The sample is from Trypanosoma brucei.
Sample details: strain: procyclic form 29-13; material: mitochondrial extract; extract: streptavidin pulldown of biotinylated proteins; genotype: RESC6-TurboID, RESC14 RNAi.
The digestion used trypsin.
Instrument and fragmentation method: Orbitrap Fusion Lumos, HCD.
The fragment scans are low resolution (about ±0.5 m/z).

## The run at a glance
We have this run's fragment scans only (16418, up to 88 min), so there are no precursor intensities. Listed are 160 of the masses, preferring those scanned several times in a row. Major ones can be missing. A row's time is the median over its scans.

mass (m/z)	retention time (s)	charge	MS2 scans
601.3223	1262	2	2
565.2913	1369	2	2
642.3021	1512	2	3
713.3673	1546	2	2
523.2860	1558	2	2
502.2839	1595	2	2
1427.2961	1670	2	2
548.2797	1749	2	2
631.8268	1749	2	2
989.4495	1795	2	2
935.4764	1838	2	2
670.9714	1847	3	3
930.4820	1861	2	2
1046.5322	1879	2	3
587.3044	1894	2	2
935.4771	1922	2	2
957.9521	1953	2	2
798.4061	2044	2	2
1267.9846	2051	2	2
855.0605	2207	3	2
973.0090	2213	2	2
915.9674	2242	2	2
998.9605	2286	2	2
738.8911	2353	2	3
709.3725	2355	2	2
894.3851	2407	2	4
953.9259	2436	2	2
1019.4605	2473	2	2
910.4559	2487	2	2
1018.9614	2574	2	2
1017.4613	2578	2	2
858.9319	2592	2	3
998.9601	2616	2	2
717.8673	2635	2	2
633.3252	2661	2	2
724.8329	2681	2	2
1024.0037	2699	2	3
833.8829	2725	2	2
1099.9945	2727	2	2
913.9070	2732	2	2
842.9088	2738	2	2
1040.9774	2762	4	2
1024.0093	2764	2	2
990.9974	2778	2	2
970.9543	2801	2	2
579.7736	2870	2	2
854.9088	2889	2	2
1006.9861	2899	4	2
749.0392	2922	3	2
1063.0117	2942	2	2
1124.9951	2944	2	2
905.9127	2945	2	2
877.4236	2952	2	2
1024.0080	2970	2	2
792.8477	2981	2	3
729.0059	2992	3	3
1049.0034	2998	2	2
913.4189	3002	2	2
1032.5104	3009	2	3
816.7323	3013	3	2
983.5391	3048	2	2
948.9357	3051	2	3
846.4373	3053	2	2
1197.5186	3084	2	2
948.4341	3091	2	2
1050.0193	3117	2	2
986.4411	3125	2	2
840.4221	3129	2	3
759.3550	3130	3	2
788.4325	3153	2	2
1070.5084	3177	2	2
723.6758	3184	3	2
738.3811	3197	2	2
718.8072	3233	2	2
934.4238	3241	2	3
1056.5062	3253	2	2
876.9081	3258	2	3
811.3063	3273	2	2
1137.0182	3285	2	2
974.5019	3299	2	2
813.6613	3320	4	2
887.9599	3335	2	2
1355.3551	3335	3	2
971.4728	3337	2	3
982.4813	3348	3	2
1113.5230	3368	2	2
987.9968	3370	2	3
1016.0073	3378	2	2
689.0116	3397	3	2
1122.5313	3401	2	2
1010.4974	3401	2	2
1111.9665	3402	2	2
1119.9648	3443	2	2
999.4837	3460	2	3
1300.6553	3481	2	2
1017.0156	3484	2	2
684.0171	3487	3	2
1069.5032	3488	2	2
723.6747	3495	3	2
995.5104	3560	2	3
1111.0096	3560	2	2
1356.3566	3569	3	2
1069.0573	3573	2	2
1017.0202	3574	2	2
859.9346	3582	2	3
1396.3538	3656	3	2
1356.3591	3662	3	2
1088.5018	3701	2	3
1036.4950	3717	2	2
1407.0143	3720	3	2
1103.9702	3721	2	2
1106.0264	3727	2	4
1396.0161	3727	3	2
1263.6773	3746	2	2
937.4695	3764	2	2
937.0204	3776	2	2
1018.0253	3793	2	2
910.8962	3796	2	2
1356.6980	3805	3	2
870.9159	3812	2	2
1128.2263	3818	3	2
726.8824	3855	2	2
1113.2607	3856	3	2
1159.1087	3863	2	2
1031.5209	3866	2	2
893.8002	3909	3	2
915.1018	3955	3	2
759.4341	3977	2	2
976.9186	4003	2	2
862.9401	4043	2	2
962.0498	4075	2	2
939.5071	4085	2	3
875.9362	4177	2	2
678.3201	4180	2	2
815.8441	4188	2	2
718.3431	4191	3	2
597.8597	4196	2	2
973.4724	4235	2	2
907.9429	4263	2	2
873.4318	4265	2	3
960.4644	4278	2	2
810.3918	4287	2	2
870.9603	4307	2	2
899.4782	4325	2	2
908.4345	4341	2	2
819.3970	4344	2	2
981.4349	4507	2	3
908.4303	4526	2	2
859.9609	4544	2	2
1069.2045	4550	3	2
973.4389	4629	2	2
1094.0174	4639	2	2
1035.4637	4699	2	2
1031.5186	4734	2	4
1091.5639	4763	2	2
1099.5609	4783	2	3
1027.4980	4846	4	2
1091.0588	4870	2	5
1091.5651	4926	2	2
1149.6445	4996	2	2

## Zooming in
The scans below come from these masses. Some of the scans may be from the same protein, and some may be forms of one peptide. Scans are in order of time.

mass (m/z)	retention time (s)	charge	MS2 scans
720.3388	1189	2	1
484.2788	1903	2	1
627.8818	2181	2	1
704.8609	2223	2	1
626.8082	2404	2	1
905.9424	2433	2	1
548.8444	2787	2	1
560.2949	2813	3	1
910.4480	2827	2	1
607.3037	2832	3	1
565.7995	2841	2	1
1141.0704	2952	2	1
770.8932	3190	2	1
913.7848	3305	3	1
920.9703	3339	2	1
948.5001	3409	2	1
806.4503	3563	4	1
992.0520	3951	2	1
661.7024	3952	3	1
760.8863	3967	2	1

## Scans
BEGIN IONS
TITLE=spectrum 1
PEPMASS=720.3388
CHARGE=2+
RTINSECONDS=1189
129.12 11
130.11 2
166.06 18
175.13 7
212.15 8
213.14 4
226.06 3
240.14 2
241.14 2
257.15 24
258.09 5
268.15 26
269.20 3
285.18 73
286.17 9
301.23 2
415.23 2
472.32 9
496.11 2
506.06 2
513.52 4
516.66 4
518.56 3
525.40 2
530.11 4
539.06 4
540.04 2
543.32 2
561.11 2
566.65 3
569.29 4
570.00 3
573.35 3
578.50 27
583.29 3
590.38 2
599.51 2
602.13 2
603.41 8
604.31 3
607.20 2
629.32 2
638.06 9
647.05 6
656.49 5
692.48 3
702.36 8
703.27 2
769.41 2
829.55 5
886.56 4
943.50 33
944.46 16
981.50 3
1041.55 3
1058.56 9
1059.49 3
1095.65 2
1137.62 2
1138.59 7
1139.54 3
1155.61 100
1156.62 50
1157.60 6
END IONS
Peptide call: FHPDGGPEGNKER, 0.99
Peaks accounted for:
1155.61 → y11
285.18 → b2
1156.62 → y11 isotope
943.50 → y9
578.50 → y11^2+
268.15 → b2-NH3
257.15 → a2
944.46 → y9 isotope
472.32 → y9^2+
638.06 → y12-H2O^2+
1058.56 → y10
603.41 → y5
1138.59 → y11-NH3
175.13 → y1
829.55 → y7
886.56 → y8
1139.54 → y11-NH3 isotope
1059.49 → y10 isotope
583.29 → a6
1041.55 → y10-NH3
604.31 → y5 isotope
1137.62 → y11-H2O

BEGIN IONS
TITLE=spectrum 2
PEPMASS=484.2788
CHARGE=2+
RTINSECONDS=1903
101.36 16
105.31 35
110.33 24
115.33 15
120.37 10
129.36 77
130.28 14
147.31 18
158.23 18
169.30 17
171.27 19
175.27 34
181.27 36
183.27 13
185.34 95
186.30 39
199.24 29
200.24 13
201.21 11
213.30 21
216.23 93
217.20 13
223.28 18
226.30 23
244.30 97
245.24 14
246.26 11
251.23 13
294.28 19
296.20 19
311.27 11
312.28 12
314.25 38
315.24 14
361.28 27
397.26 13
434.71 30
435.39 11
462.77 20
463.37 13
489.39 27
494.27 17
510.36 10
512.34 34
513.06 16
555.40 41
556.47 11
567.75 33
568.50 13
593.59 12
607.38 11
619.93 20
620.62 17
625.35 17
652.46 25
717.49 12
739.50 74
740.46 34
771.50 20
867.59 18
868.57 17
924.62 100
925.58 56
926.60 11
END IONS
Peptide call: VPTDPTIPK, 0.90
Peaks accounted for:
244.30 → y2
555.40 → y5
434.71 → y8^2+
771.50 → y7
147.31 → y1
556.47 → y5 isotope
510.36 → b5

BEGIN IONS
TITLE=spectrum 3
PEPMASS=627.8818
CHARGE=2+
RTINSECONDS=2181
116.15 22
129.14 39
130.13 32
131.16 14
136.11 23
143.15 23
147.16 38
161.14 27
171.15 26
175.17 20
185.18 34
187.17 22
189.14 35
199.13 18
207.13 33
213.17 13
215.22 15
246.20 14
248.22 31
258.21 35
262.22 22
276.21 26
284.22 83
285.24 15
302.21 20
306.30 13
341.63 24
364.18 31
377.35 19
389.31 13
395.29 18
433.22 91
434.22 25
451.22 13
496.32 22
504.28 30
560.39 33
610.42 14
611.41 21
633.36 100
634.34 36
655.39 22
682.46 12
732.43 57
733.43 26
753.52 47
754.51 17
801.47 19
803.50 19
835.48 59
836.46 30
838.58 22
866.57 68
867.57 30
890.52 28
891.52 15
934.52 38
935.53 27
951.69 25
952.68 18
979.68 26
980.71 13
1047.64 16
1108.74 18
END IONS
Peptide call: RVQQVAALIEK, 0.99
Peaks accounted for:
866.57 → b8
753.52 → b7
129.14 → a1
147.16 → y1
867.57 → b8 isotope
979.68 → b9
276.21 → y2
611.41 → b5
1108.74 → b10
754.51 → b7 isotope
980.71 → b9 isotope
389.31 → y3
682.46 → b6

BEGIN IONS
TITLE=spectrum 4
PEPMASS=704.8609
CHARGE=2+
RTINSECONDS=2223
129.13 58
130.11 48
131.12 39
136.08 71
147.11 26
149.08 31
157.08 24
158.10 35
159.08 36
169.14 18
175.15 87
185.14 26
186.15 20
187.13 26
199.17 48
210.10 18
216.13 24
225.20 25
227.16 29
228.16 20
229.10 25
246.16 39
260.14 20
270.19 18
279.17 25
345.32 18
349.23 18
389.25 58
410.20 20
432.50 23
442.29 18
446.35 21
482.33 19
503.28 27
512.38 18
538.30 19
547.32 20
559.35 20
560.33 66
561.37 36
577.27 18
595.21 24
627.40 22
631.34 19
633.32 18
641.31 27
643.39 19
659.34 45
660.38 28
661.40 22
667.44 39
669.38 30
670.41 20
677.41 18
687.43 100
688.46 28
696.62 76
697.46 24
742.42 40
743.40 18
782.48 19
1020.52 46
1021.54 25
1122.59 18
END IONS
Peptide call: RLIEDDYDTIR, 0.99
Peaks accounted for:
175.15 → y1
136.08 → imm Y
129.13 → a1
389.25 → y3
1020.52 → b8
742.42 → b6
667.44 → y5
158.10 → y1-NH3
1021.54 → b8 isotope
157.08 → y1-H2O
627.40 → b5
782.48 → y6
512.38 → b4
743.40 → b6 isotope
270.19 → b2

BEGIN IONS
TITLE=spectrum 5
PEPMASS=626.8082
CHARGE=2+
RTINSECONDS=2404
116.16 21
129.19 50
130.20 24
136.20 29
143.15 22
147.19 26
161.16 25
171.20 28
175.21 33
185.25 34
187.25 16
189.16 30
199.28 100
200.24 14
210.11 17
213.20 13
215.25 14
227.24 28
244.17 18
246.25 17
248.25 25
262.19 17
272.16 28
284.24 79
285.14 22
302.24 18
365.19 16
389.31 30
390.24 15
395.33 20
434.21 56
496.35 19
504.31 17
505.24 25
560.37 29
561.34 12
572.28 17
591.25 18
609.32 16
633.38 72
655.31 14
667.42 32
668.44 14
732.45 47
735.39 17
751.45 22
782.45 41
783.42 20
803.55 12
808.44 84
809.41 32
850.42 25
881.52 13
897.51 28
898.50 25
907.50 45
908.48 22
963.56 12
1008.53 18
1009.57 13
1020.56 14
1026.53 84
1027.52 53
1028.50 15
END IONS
Against scan 4, the neutral mass is about 156.11 Da lighter. Recurring here: that scan's y1, y3, y5 and y6.
Peptide call: LIEDDYDTIR, 0.99
Peaks accounted for:
199.28 → a2
1026.53 → y8
1027.52 → y8 isotope
782.45 → y6
175.21 → y1
667.42 → y5
389.31 → y3
136.20 → imm Y
227.24 → b2
897.51 → y7
783.42 → y6 isotope
1008.53 → y8-H2O
504.31 → y4
668.44 → y5 isotope
1009.57 → y8-H2O isotope

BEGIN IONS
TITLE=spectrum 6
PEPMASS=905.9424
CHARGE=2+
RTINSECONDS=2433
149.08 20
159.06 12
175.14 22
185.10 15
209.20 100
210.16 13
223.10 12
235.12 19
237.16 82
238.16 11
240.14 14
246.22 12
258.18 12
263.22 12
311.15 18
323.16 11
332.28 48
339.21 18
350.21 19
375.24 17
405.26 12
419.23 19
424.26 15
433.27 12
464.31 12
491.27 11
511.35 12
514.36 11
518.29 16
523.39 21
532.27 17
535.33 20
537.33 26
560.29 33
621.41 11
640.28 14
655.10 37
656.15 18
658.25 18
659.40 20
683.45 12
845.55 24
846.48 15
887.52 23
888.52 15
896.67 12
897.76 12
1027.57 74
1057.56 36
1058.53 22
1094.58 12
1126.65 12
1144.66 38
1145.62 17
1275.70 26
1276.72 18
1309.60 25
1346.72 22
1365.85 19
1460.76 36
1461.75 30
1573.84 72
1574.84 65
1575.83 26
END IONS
Peptide call: HVLNAMSPDVAHSFER via the M+1 peak, 0.99
Peaks accounted for:
209.20 → a2
237.16 → b2
1573.84 → y14
1574.84 → y14 isotope
332.28 → b3-H2O
1144.66 → y10
1460.76 → y13
1057.56 → y9
1461.75 → y13 isotope
1275.70 → y11
845.55 → y7
175.14 → y1
1346.72 → y12
1058.53 → y9 isotope
535.33 → b5
350.21 → b3
1276.72 → y11 isotope
1145.62 → y10 isotope
518.29 → b5-NH3
846.48 → y7 isotope
896.67 → p-H2O^2+
433.27 → y3-H2O
1126.65 → y10-H2O
464.31 → b4

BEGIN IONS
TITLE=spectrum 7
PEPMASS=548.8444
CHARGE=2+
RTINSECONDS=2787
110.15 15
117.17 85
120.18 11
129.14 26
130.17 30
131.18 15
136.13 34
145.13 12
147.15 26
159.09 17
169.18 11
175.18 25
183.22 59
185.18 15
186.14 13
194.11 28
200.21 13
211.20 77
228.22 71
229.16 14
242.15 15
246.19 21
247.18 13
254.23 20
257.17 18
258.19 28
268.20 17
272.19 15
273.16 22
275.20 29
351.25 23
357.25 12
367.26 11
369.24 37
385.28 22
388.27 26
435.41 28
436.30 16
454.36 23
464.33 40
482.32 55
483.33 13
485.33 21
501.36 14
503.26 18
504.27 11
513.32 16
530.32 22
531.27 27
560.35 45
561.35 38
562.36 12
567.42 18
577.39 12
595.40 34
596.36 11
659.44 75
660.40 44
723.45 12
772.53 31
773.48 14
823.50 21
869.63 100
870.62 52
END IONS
Peptide call: VQPLGTLIQK, 0.99
Peaks accounted for:
869.63 → y8
211.20 → b2-NH3
659.44 → y6
228.22 → b2
870.62 → y8 isotope
772.53 → y7
130.17 → y1-NH3
275.20 → y2
435.41 → y8^2+
258.19 → y2-NH3
388.27 → y3
129.14 → y1-H2O
147.15 → y1
257.17 → y2-H2O
501.36 → y4
773.48 → y7 isotope
200.21 → a2

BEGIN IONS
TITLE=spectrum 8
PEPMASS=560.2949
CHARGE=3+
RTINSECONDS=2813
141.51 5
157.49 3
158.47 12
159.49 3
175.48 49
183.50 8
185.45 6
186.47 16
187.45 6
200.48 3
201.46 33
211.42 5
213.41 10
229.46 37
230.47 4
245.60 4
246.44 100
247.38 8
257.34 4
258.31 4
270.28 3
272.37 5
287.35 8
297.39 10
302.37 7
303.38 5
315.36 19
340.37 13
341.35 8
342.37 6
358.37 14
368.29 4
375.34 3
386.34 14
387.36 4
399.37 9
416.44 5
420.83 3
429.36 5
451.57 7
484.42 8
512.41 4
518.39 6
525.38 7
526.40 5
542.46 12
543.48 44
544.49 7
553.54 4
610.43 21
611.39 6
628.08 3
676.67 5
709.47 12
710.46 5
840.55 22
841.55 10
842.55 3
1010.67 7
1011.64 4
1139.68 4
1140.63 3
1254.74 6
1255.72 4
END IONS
Peptide call: EVVPDEGIMVGHLQR, 0.99
Peaks accounted for:
840.55 → y7
610.43 → y5
709.47 → y6
213.41 → b4^2+
841.55 → y7 isotope
399.37 → y3-NH3
1010.67 → y9
611.39 → y5 isotope
1254.74 → y11
416.44 → y3
710.46 → y6 isotope
676.67 → y12^2+
1139.68 → y10
1255.72 → y11 isotope
553.54 → y4
1011.64 → y9 isotope
628.08 → y11^2+
1140.63 → y10 isotope

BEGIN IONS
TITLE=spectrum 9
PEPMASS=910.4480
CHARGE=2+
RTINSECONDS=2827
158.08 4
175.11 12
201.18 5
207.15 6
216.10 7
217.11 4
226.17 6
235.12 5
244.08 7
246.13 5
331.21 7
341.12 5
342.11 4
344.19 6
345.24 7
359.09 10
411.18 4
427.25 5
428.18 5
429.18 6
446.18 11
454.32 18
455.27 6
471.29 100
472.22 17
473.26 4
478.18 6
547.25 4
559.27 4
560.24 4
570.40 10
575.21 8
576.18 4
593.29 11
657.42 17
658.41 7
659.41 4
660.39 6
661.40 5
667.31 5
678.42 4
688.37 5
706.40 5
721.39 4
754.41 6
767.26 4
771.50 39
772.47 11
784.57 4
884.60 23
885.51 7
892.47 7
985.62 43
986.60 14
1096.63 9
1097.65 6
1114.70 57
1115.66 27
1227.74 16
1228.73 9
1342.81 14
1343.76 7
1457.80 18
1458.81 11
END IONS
Peptide call: FSQDDIETLNSVPQAR, 0.99
Peaks accounted for:
471.29 → y4
1114.70 → y10
985.62 → y9
771.50 → y7
1115.66 → y10 isotope
884.60 → y8
1457.80 → y13
454.32 → y4-NH3
472.22 → y4 isotope
657.42 → y6
1227.74 → y11
986.60 → y9 isotope
1342.81 → y12
175.11 → y1
1458.81 → y13 isotope
593.29 → b5
772.47 → y7 isotope
570.40 → y5
1096.63 → y10-H2O
1228.73 → y11 isotope
575.21 → b5-H2O
1343.76 → y12 isotope
345.24 → b3-H2O
658.41 → y6 isotope
885.51 → y8 isotope
478.18 → b4
754.41 → y7-NH3
455.27 → y4-NH3 isotope
207.15 → a2
246.13 → y2
688.37 → b6-H2O
235.12 → b2
706.40 → b6
678.42 → a6
158.08 → y1-NH3

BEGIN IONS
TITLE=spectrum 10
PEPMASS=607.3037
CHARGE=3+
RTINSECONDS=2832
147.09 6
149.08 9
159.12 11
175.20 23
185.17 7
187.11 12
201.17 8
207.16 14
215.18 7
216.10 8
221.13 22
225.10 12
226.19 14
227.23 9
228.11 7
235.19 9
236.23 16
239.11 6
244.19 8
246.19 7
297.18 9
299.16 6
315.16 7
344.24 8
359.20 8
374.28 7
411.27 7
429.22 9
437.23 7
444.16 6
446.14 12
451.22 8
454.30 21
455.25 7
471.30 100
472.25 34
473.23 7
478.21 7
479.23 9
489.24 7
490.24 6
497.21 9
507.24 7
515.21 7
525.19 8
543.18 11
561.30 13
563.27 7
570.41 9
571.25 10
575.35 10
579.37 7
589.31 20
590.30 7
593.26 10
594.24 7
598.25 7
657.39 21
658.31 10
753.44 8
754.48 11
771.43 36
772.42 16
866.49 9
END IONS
Same neutral mass as scan 9, in a different charge state and at about the same time. Shared peaks include that scan's b4, b5, y1, y2, y4, y5, y6 and y7.
Peptide call: FSQDDIETLNSVPQAR, 0.99
Peaks accounted for:
471.30 → y4
771.43 → y7
472.25 → y4 isotope
175.20 → y1
454.30 → y4-NH3
657.39 → y6
772.42 → y7 isotope
236.23 → y4^2+
207.16 → a2
593.26 → b5
658.31 → y6 isotope
570.41 → y5
866.49 → y8-H2O
235.19 → b2
753.44 → y7-H2O
374.28 → y3
246.19 → y2
455.25 → y4-NH3 isotope
478.21 → b4

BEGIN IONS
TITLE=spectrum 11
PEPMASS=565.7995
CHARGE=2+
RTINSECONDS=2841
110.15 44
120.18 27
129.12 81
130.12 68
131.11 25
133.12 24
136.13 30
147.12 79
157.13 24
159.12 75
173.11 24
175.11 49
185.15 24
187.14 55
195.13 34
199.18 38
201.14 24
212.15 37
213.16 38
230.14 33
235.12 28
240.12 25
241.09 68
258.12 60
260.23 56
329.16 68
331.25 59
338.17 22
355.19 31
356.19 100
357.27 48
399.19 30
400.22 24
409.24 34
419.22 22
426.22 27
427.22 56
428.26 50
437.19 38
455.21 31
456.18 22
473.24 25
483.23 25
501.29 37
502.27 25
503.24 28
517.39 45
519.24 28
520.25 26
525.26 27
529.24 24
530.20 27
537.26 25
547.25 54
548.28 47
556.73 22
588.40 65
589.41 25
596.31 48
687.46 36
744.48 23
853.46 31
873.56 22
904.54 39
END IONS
Peptide call: QEDAVAWAIK, 0.99
Peaks accounted for:
129.12 → y1-H2O
147.12 → y1
159.12 → imm W
241.09 → b2-NH3
588.40 → y5
258.12 → b2
331.25 → y3
260.23 → y2
596.31 → b6-H2O
517.39 → y4
437.19 → y8^2+
687.46 → y6
230.14 → a2
355.19 → b3-H2O
426.22 → b4-H2O
525.26 → b5-H2O
589.41 → y5 isotope
240.12 → b2-H2O
556.73 → p-H2O^2+
873.56 → y8

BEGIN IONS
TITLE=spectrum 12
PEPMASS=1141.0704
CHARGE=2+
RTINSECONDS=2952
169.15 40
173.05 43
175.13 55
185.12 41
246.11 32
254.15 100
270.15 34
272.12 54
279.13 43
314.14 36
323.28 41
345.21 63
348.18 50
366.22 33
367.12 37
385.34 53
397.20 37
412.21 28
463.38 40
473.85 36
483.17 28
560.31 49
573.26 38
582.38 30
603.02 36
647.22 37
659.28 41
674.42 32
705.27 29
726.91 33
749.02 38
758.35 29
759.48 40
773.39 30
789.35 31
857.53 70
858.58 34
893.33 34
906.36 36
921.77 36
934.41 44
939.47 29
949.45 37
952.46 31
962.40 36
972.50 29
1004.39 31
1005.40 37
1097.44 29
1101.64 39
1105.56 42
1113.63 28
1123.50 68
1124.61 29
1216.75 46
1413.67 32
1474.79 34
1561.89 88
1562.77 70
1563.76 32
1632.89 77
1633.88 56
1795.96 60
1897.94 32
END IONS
Peptide call: ATVLTYASEEDEDALLREQK, 0.99
Peaks accounted for:
254.15 → b3-H2O
1561.89 → y13
1632.89 → y14
857.53 → y7
1562.77 → y13 isotope
1795.96 → y15
1633.88 → y14 isotope
272.12 → b3
385.34 → b4
560.31 → y4
1216.75 → y10
173.05 → b2
1105.56 → y19^2+
1101.64 → y9
858.58 → y7 isotope
1474.79 → y12
939.47 → b17^2+
972.50 → y8

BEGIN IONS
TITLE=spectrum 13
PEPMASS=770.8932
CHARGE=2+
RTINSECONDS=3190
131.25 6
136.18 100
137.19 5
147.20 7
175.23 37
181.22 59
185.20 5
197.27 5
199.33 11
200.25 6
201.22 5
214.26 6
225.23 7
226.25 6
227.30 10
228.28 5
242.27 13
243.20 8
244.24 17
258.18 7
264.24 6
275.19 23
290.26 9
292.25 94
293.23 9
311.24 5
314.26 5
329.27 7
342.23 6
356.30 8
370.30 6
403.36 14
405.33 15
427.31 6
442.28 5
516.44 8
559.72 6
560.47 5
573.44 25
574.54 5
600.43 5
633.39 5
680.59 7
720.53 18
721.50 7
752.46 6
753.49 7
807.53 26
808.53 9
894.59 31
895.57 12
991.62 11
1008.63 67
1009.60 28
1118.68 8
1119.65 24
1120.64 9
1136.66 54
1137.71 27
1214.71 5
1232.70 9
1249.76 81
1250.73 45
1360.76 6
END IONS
Peptide call: YQLQNSSFGLLDR, 0.99
Peaks accounted for:
292.25 → b2
1249.76 → y11
1008.63 → y9
1136.66 → y10
1250.73 → y11 isotope
175.23 → y1
894.59 → y8
1009.60 → y9 isotope
1137.71 → y10 isotope
807.53 → y7
573.44 → y5
1119.65 → y10-NH3
275.19 → b2-NH3
720.53 → y6
405.33 → b3
403.36 → y3
895.57 → y8 isotope
991.62 → y9-NH3
808.53 → y7 isotope
290.26 → y2
1232.70 → y11-NH3
1118.68 → y10-H2O
721.50 → y6 isotope
1360.76 → y12-NH3
264.24 → a2
574.54 → y5 isotope

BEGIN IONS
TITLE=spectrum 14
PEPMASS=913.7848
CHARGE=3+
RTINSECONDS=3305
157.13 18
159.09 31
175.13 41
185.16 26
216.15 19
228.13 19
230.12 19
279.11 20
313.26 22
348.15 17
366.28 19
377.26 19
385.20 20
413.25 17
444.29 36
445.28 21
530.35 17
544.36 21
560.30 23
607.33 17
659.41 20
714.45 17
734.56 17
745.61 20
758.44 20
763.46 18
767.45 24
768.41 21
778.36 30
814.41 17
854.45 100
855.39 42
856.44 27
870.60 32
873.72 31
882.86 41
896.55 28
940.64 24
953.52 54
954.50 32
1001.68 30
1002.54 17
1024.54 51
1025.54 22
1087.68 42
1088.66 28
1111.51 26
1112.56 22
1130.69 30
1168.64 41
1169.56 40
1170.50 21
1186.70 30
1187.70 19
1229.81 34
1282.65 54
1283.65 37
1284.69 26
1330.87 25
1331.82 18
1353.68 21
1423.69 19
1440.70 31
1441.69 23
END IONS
Peptide call: ALQSKPEWFVLSANGSAVSC(cam)TEAMR, 0.99
Peaks accounted for:
854.45 → y7
1282.65 → y12
953.52 → y8
1024.54 → y9
855.39 → y7 isotope
1087.68 → b9
1168.64 → y11
175.13 → y1
1283.65 → y12 isotope
954.50 → y8 isotope
159.09 → imm W
1440.70 → y14
1186.70 → b10
1088.66 → b9 isotope
1111.51 → y10
185.16 → b2
940.64 → b8
767.45 → y6
1441.69 → y14 isotope
313.26 → b3
1112.56 → y10 isotope
1025.54 → y9 isotope
1353.68 → y13
544.36 → b9^2+
1187.70 → b10 isotope
377.26 → y3
1423.69 → y14-NH3
607.33 → y5

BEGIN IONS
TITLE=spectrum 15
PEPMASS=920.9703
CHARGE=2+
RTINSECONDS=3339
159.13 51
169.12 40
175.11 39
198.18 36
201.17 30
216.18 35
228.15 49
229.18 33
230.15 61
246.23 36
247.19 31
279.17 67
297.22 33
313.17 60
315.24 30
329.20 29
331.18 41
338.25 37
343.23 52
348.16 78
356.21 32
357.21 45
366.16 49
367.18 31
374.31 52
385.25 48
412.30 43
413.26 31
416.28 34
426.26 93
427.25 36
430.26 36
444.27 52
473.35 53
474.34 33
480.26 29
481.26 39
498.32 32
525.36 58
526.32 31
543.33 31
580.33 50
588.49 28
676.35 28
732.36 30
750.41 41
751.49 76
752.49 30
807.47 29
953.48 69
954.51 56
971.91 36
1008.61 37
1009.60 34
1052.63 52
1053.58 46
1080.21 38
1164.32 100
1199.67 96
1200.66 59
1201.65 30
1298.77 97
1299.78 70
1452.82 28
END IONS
Peptide call: LDNTVVFVSDYDVQVK, 0.99
Peaks accounted for:
1298.77 → y11
1199.67 → y10
426.26 → b4-H2O
751.49 → y6
1299.78 → y11 isotope
953.48 → y8
1200.66 → y10 isotope
525.36 → b5-H2O
473.35 → y4
374.31 → y3
444.27 → b4
1052.63 → y9
343.23 → b3
246.23 → y2
427.25 → b4-H2O isotope
543.33 → b5
201.17 → a2
752.49 → y6 isotope
315.24 → a3
588.49 → y5

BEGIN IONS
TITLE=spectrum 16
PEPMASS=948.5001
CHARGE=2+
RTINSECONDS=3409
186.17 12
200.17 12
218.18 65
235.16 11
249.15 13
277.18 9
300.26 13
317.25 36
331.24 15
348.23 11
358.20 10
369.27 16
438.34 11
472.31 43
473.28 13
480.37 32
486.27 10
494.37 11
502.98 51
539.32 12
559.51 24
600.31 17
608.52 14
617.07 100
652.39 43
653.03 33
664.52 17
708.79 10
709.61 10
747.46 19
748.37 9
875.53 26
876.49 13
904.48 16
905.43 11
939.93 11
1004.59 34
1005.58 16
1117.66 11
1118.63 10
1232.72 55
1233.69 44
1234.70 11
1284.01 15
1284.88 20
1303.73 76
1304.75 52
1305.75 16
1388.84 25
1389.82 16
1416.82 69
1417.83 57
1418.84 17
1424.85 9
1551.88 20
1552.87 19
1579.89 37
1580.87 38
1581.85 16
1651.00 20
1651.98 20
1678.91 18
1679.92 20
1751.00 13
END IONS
Peptide call: RLSDQFQELDALYVAK, 0.99
Peaks accounted for:
617.07 → b10^2+
1303.73 → b11
1416.82 → b12
218.18 → y2
1417.83 → b12 isotope
1232.72 → b10
1304.75 → b11 isotope
502.98 → b8^2+
1233.69 → b10 isotope
472.31 → b4
652.39 → b11^2+
1580.87 → b13 isotope
1579.89 → b13
317.25 → y3
1004.59 → b8
480.37 → y4
875.53 → b7
1388.84 → a12
559.51 → b9^2+
1679.92 → b14 isotope
1551.88 → a13
747.46 → b6
1678.91 → b14
664.52 → y6
600.31 → b5
1005.58 → b8 isotope
300.26 → y3-NH3
876.49 → b7 isotope
473.28 → b4 isotope
200.17 → y2-H2O
1117.66 → b9
1118.63 → b9 isotope
1424.85 → y12
748.37 → b6 isotope

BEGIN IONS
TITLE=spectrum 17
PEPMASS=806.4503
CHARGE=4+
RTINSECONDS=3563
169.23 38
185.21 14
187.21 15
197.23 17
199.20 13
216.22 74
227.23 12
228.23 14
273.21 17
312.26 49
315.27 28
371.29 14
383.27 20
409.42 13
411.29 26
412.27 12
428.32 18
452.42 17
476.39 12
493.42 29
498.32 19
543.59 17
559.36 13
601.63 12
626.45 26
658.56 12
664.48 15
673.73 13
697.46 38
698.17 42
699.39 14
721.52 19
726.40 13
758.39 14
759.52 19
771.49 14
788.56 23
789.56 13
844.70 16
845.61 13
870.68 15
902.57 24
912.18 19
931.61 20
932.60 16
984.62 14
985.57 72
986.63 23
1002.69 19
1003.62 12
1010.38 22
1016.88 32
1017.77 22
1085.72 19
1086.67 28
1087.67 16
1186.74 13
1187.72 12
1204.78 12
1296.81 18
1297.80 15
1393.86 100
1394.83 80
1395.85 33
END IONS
Peptide call: TNVLVHGPLATTPVDVSKPPITPEEIEQLK, 0.99
Peaks accounted for:
1393.86 → y12
1394.83 → y12 isotope
216.22 → b2
985.57 → y8
697.46 → y12^2+
315.27 → b3
1086.67 → y9
411.29 → b4-NH3
986.63 → y8 isotope
1010.38 → y18^2+
931.61 → b9
721.52 → b7
1002.69 → b10
1085.72 → b11-H2O
912.18 → y16^2+
759.52 → y6
1296.81 → y11
428.32 → b4
1087.67 → y9 isotope
932.60 → b9 isotope
664.48 → b6
1297.80 → y11 isotope
984.62 → b10-H2O
371.29 → y3-NH3
758.39 → b15^2+
1186.74 → b12-H2O
199.20 → b2-NH3
1204.78 → b12
1003.62 → b10 isotope

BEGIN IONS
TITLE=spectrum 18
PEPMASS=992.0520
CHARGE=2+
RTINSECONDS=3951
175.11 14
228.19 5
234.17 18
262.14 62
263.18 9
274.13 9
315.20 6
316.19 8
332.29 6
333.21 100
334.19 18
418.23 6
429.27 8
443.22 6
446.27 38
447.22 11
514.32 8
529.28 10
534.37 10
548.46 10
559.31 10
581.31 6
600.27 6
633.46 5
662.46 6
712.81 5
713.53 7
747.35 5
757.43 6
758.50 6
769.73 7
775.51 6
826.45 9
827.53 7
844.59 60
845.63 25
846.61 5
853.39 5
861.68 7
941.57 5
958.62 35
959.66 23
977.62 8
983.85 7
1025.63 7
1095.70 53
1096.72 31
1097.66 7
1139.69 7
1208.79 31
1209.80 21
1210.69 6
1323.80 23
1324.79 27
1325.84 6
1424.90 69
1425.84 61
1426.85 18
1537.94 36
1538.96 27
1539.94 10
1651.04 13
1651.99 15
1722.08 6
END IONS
Peptide call: NFALITDIHNPNVFLVR, 0.99
Peaks accounted for:
333.21 → b3
1424.90 → y12
262.14 → b2
1425.84 → y12 isotope
844.59 → y7
1095.70 → y9
446.27 → b4
1537.94 → y13
958.62 → y8
1096.72 → y9 isotope
1208.79 → y10
1538.96 → y13 isotope
845.63 → y7 isotope
1323.80 → y11
959.66 → y8 isotope
1209.80 → y10 isotope
234.17 → a2
1651.99 → y14 isotope
175.11 → y1
1651.04 → y14
447.22 → b4 isotope
534.37 → y4
559.31 → b5
548.46 → y9^2+
826.45 → y14^2+ or y7-H2O
274.13 → y2
429.27 → b4-NH3
316.19 → b3-NH3
1025.63 → b9
861.68 → y15^2+
769.73 → y13^2+
1139.69 → b10
315.20 → b3-H2O
775.51 → b7
418.23 → a4
757.43 → b7-H2O
1722.08 → y15
662.46 → y11^2+
633.46 → y5
941.57 → y8-NH3

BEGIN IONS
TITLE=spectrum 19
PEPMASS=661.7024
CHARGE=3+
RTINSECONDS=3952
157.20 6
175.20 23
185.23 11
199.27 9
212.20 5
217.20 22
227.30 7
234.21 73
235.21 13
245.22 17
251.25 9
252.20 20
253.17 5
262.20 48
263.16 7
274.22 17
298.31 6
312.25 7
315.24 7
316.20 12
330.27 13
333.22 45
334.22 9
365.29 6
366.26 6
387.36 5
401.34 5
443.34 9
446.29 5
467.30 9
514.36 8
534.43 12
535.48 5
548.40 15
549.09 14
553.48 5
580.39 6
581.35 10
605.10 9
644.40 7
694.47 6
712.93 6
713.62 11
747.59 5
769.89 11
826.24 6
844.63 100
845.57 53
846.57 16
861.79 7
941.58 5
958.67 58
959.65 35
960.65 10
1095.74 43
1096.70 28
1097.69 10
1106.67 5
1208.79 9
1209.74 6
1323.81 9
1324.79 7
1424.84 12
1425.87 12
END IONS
Same neutral mass as scan 18, at another charge and at about the same time. The peaks in common include scan 18's y8, y9, y9^2+, y10, y11, y12, y13^2+ and y15^2+.
Peptide call: NFALITDIHNPNVFLVR, 0.99
Peaks accounted for:
844.63 → y7
234.21 → a2
958.67 → y8
845.57 → y7 isotope
262.20 → b2
333.22 → b3
1095.74 → y9
959.65 → y8 isotope
1096.70 → y9 isotope
175.20 → y1
245.22 → b2-NH3
274.22 → y2
548.40 → y9^2+
316.20 → b3-NH3
534.43 → y4
1425.87 → y12 isotope
1424.84 → y12
769.89 → y13^2+
1208.79 → y10
605.10 → y10^2+
1323.81 → y11
861.79 → y15^2+
315.24 → b3-H2O
1324.79 → y11 isotope
157.20 → y1-H2O
366.26 → y9^3+
826.24 → y14^2+
1209.74 → y10 isotope
712.93 → y12^2+
747.59 → y6
446.29 → b4
941.58 → y8-NH3
387.36 → y3
535.48 → y4 isotope

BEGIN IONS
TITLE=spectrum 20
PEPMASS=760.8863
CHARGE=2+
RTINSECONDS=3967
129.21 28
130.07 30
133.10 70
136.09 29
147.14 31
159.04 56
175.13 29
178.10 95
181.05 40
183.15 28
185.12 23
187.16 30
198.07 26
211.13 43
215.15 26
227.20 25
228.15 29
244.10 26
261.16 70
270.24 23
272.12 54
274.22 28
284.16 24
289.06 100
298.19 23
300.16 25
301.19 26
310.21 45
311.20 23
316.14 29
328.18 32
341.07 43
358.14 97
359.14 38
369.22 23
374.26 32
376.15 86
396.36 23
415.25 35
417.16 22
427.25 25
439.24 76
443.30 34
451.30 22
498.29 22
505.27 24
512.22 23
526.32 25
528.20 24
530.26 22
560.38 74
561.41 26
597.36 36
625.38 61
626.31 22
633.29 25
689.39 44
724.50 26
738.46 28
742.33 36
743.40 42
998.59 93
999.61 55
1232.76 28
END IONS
Peptide call: C(cam)QSFPLVEWINK, 0.99
Peaks accounted for:
289.06 → b2
358.14 → b3-H2O
998.59 → y8
376.15 → b3
560.38 → y4
133.10 → a1
261.16 → y2 or a2
159.04 → imm W
999.61 → y8 isotope
272.12 → b2-NH3
689.39 → y5
374.26 → y3
147.14 → y1
1232.76 → y10
129.21 → y1-H2O
561.41 → y4 isotope
244.10 → y2-NH3
505.27 → b4-H2O
451.30 → y7^2+

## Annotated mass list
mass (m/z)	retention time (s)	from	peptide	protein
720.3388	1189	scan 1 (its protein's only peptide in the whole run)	FHPDGGPEGNKER	Tb08.10K10.810 (rests on one peptide)
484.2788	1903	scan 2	VPTDPTIPK	Uncharacterized protein (Q584C9)
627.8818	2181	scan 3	RVQQVAALIEK	Uncharacterized protein (Q383D1)
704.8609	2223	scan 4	RLIEDDYDTIR	Uncharacterized protein (Q385L8)
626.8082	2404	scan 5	LIEDDYDTIR	Uncharacterized protein (Q385L8)
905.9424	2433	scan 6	HVLNAMSPDVAHSFER via the M+1 peak	Uncharacterized protein (Q584C9)
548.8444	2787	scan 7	VQPLGTLIQK	Uncharacterized protein (Q38F77)
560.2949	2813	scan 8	EVVPDEGIMVGHLQR	Uncharacterized protein (Q584C9)
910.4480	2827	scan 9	FSQDDIETLNSVPQAR	Uncharacterized protein (Q584C9)
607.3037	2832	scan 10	FSQDDIETLNSVPQAR	Uncharacterized protein (Q584C9)
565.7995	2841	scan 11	QEDAVAWAIK	Tb05.29K2.760
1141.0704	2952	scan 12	ATVLTYASEEDEDALLREQK	Uncharacterized protein (Q38F77)
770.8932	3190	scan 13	YQLQNSSFGLLDR	Uncharacterized protein (Q584C9)
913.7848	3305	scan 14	ALQSKPEWFVLSANGSAVSC(cam)TEAMR	Uncharacterized protein (Q584C9)
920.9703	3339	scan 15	LDNTVVFVSDYDVQVK	Uncharacterized protein (Q38F77)
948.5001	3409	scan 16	RLSDQFQELDALYVAK	Uncharacterized protein (Q584C9)
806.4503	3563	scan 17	TNVLVHGPLATTPVDVSKPPITPEEIEQLK	Uncharacterized protein (Q584C9)
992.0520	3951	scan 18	NFALITDIHNPNVFLVR	Uncharacterized protein (Q38F77)
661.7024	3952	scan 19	NFALITDIHNPNVFLVR	Uncharacterized protein (Q38F77)
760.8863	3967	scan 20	C(cam)QSFPLVEWINK	Uncharacterized protein (Q584C9)

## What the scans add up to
- Scans 2, 6, 8, 9, 10, 13, 14, 16, 17 and 20: 9 peptides of Uncharacterized protein (Tb04.1H19.1160, Q584C9). These scans cover residues 114-151, 196-225, 255-270, 295-310, 413-421, 429-456 and 941-955 of its 1006 residues.
- Scans 4 and 5: 2 peptides of Uncharacterized protein (Tb11.02.3180, Q385L8). These scans cover residues 637-647 of its 812 residues.
- Scans 7, 12, 15, 18 and 19: 4 peptides of Uncharacterized protein (Tb09.160.3260, Q38F77). These scans cover residues 16-32, 102-137 and 357-366 of its 495 residues.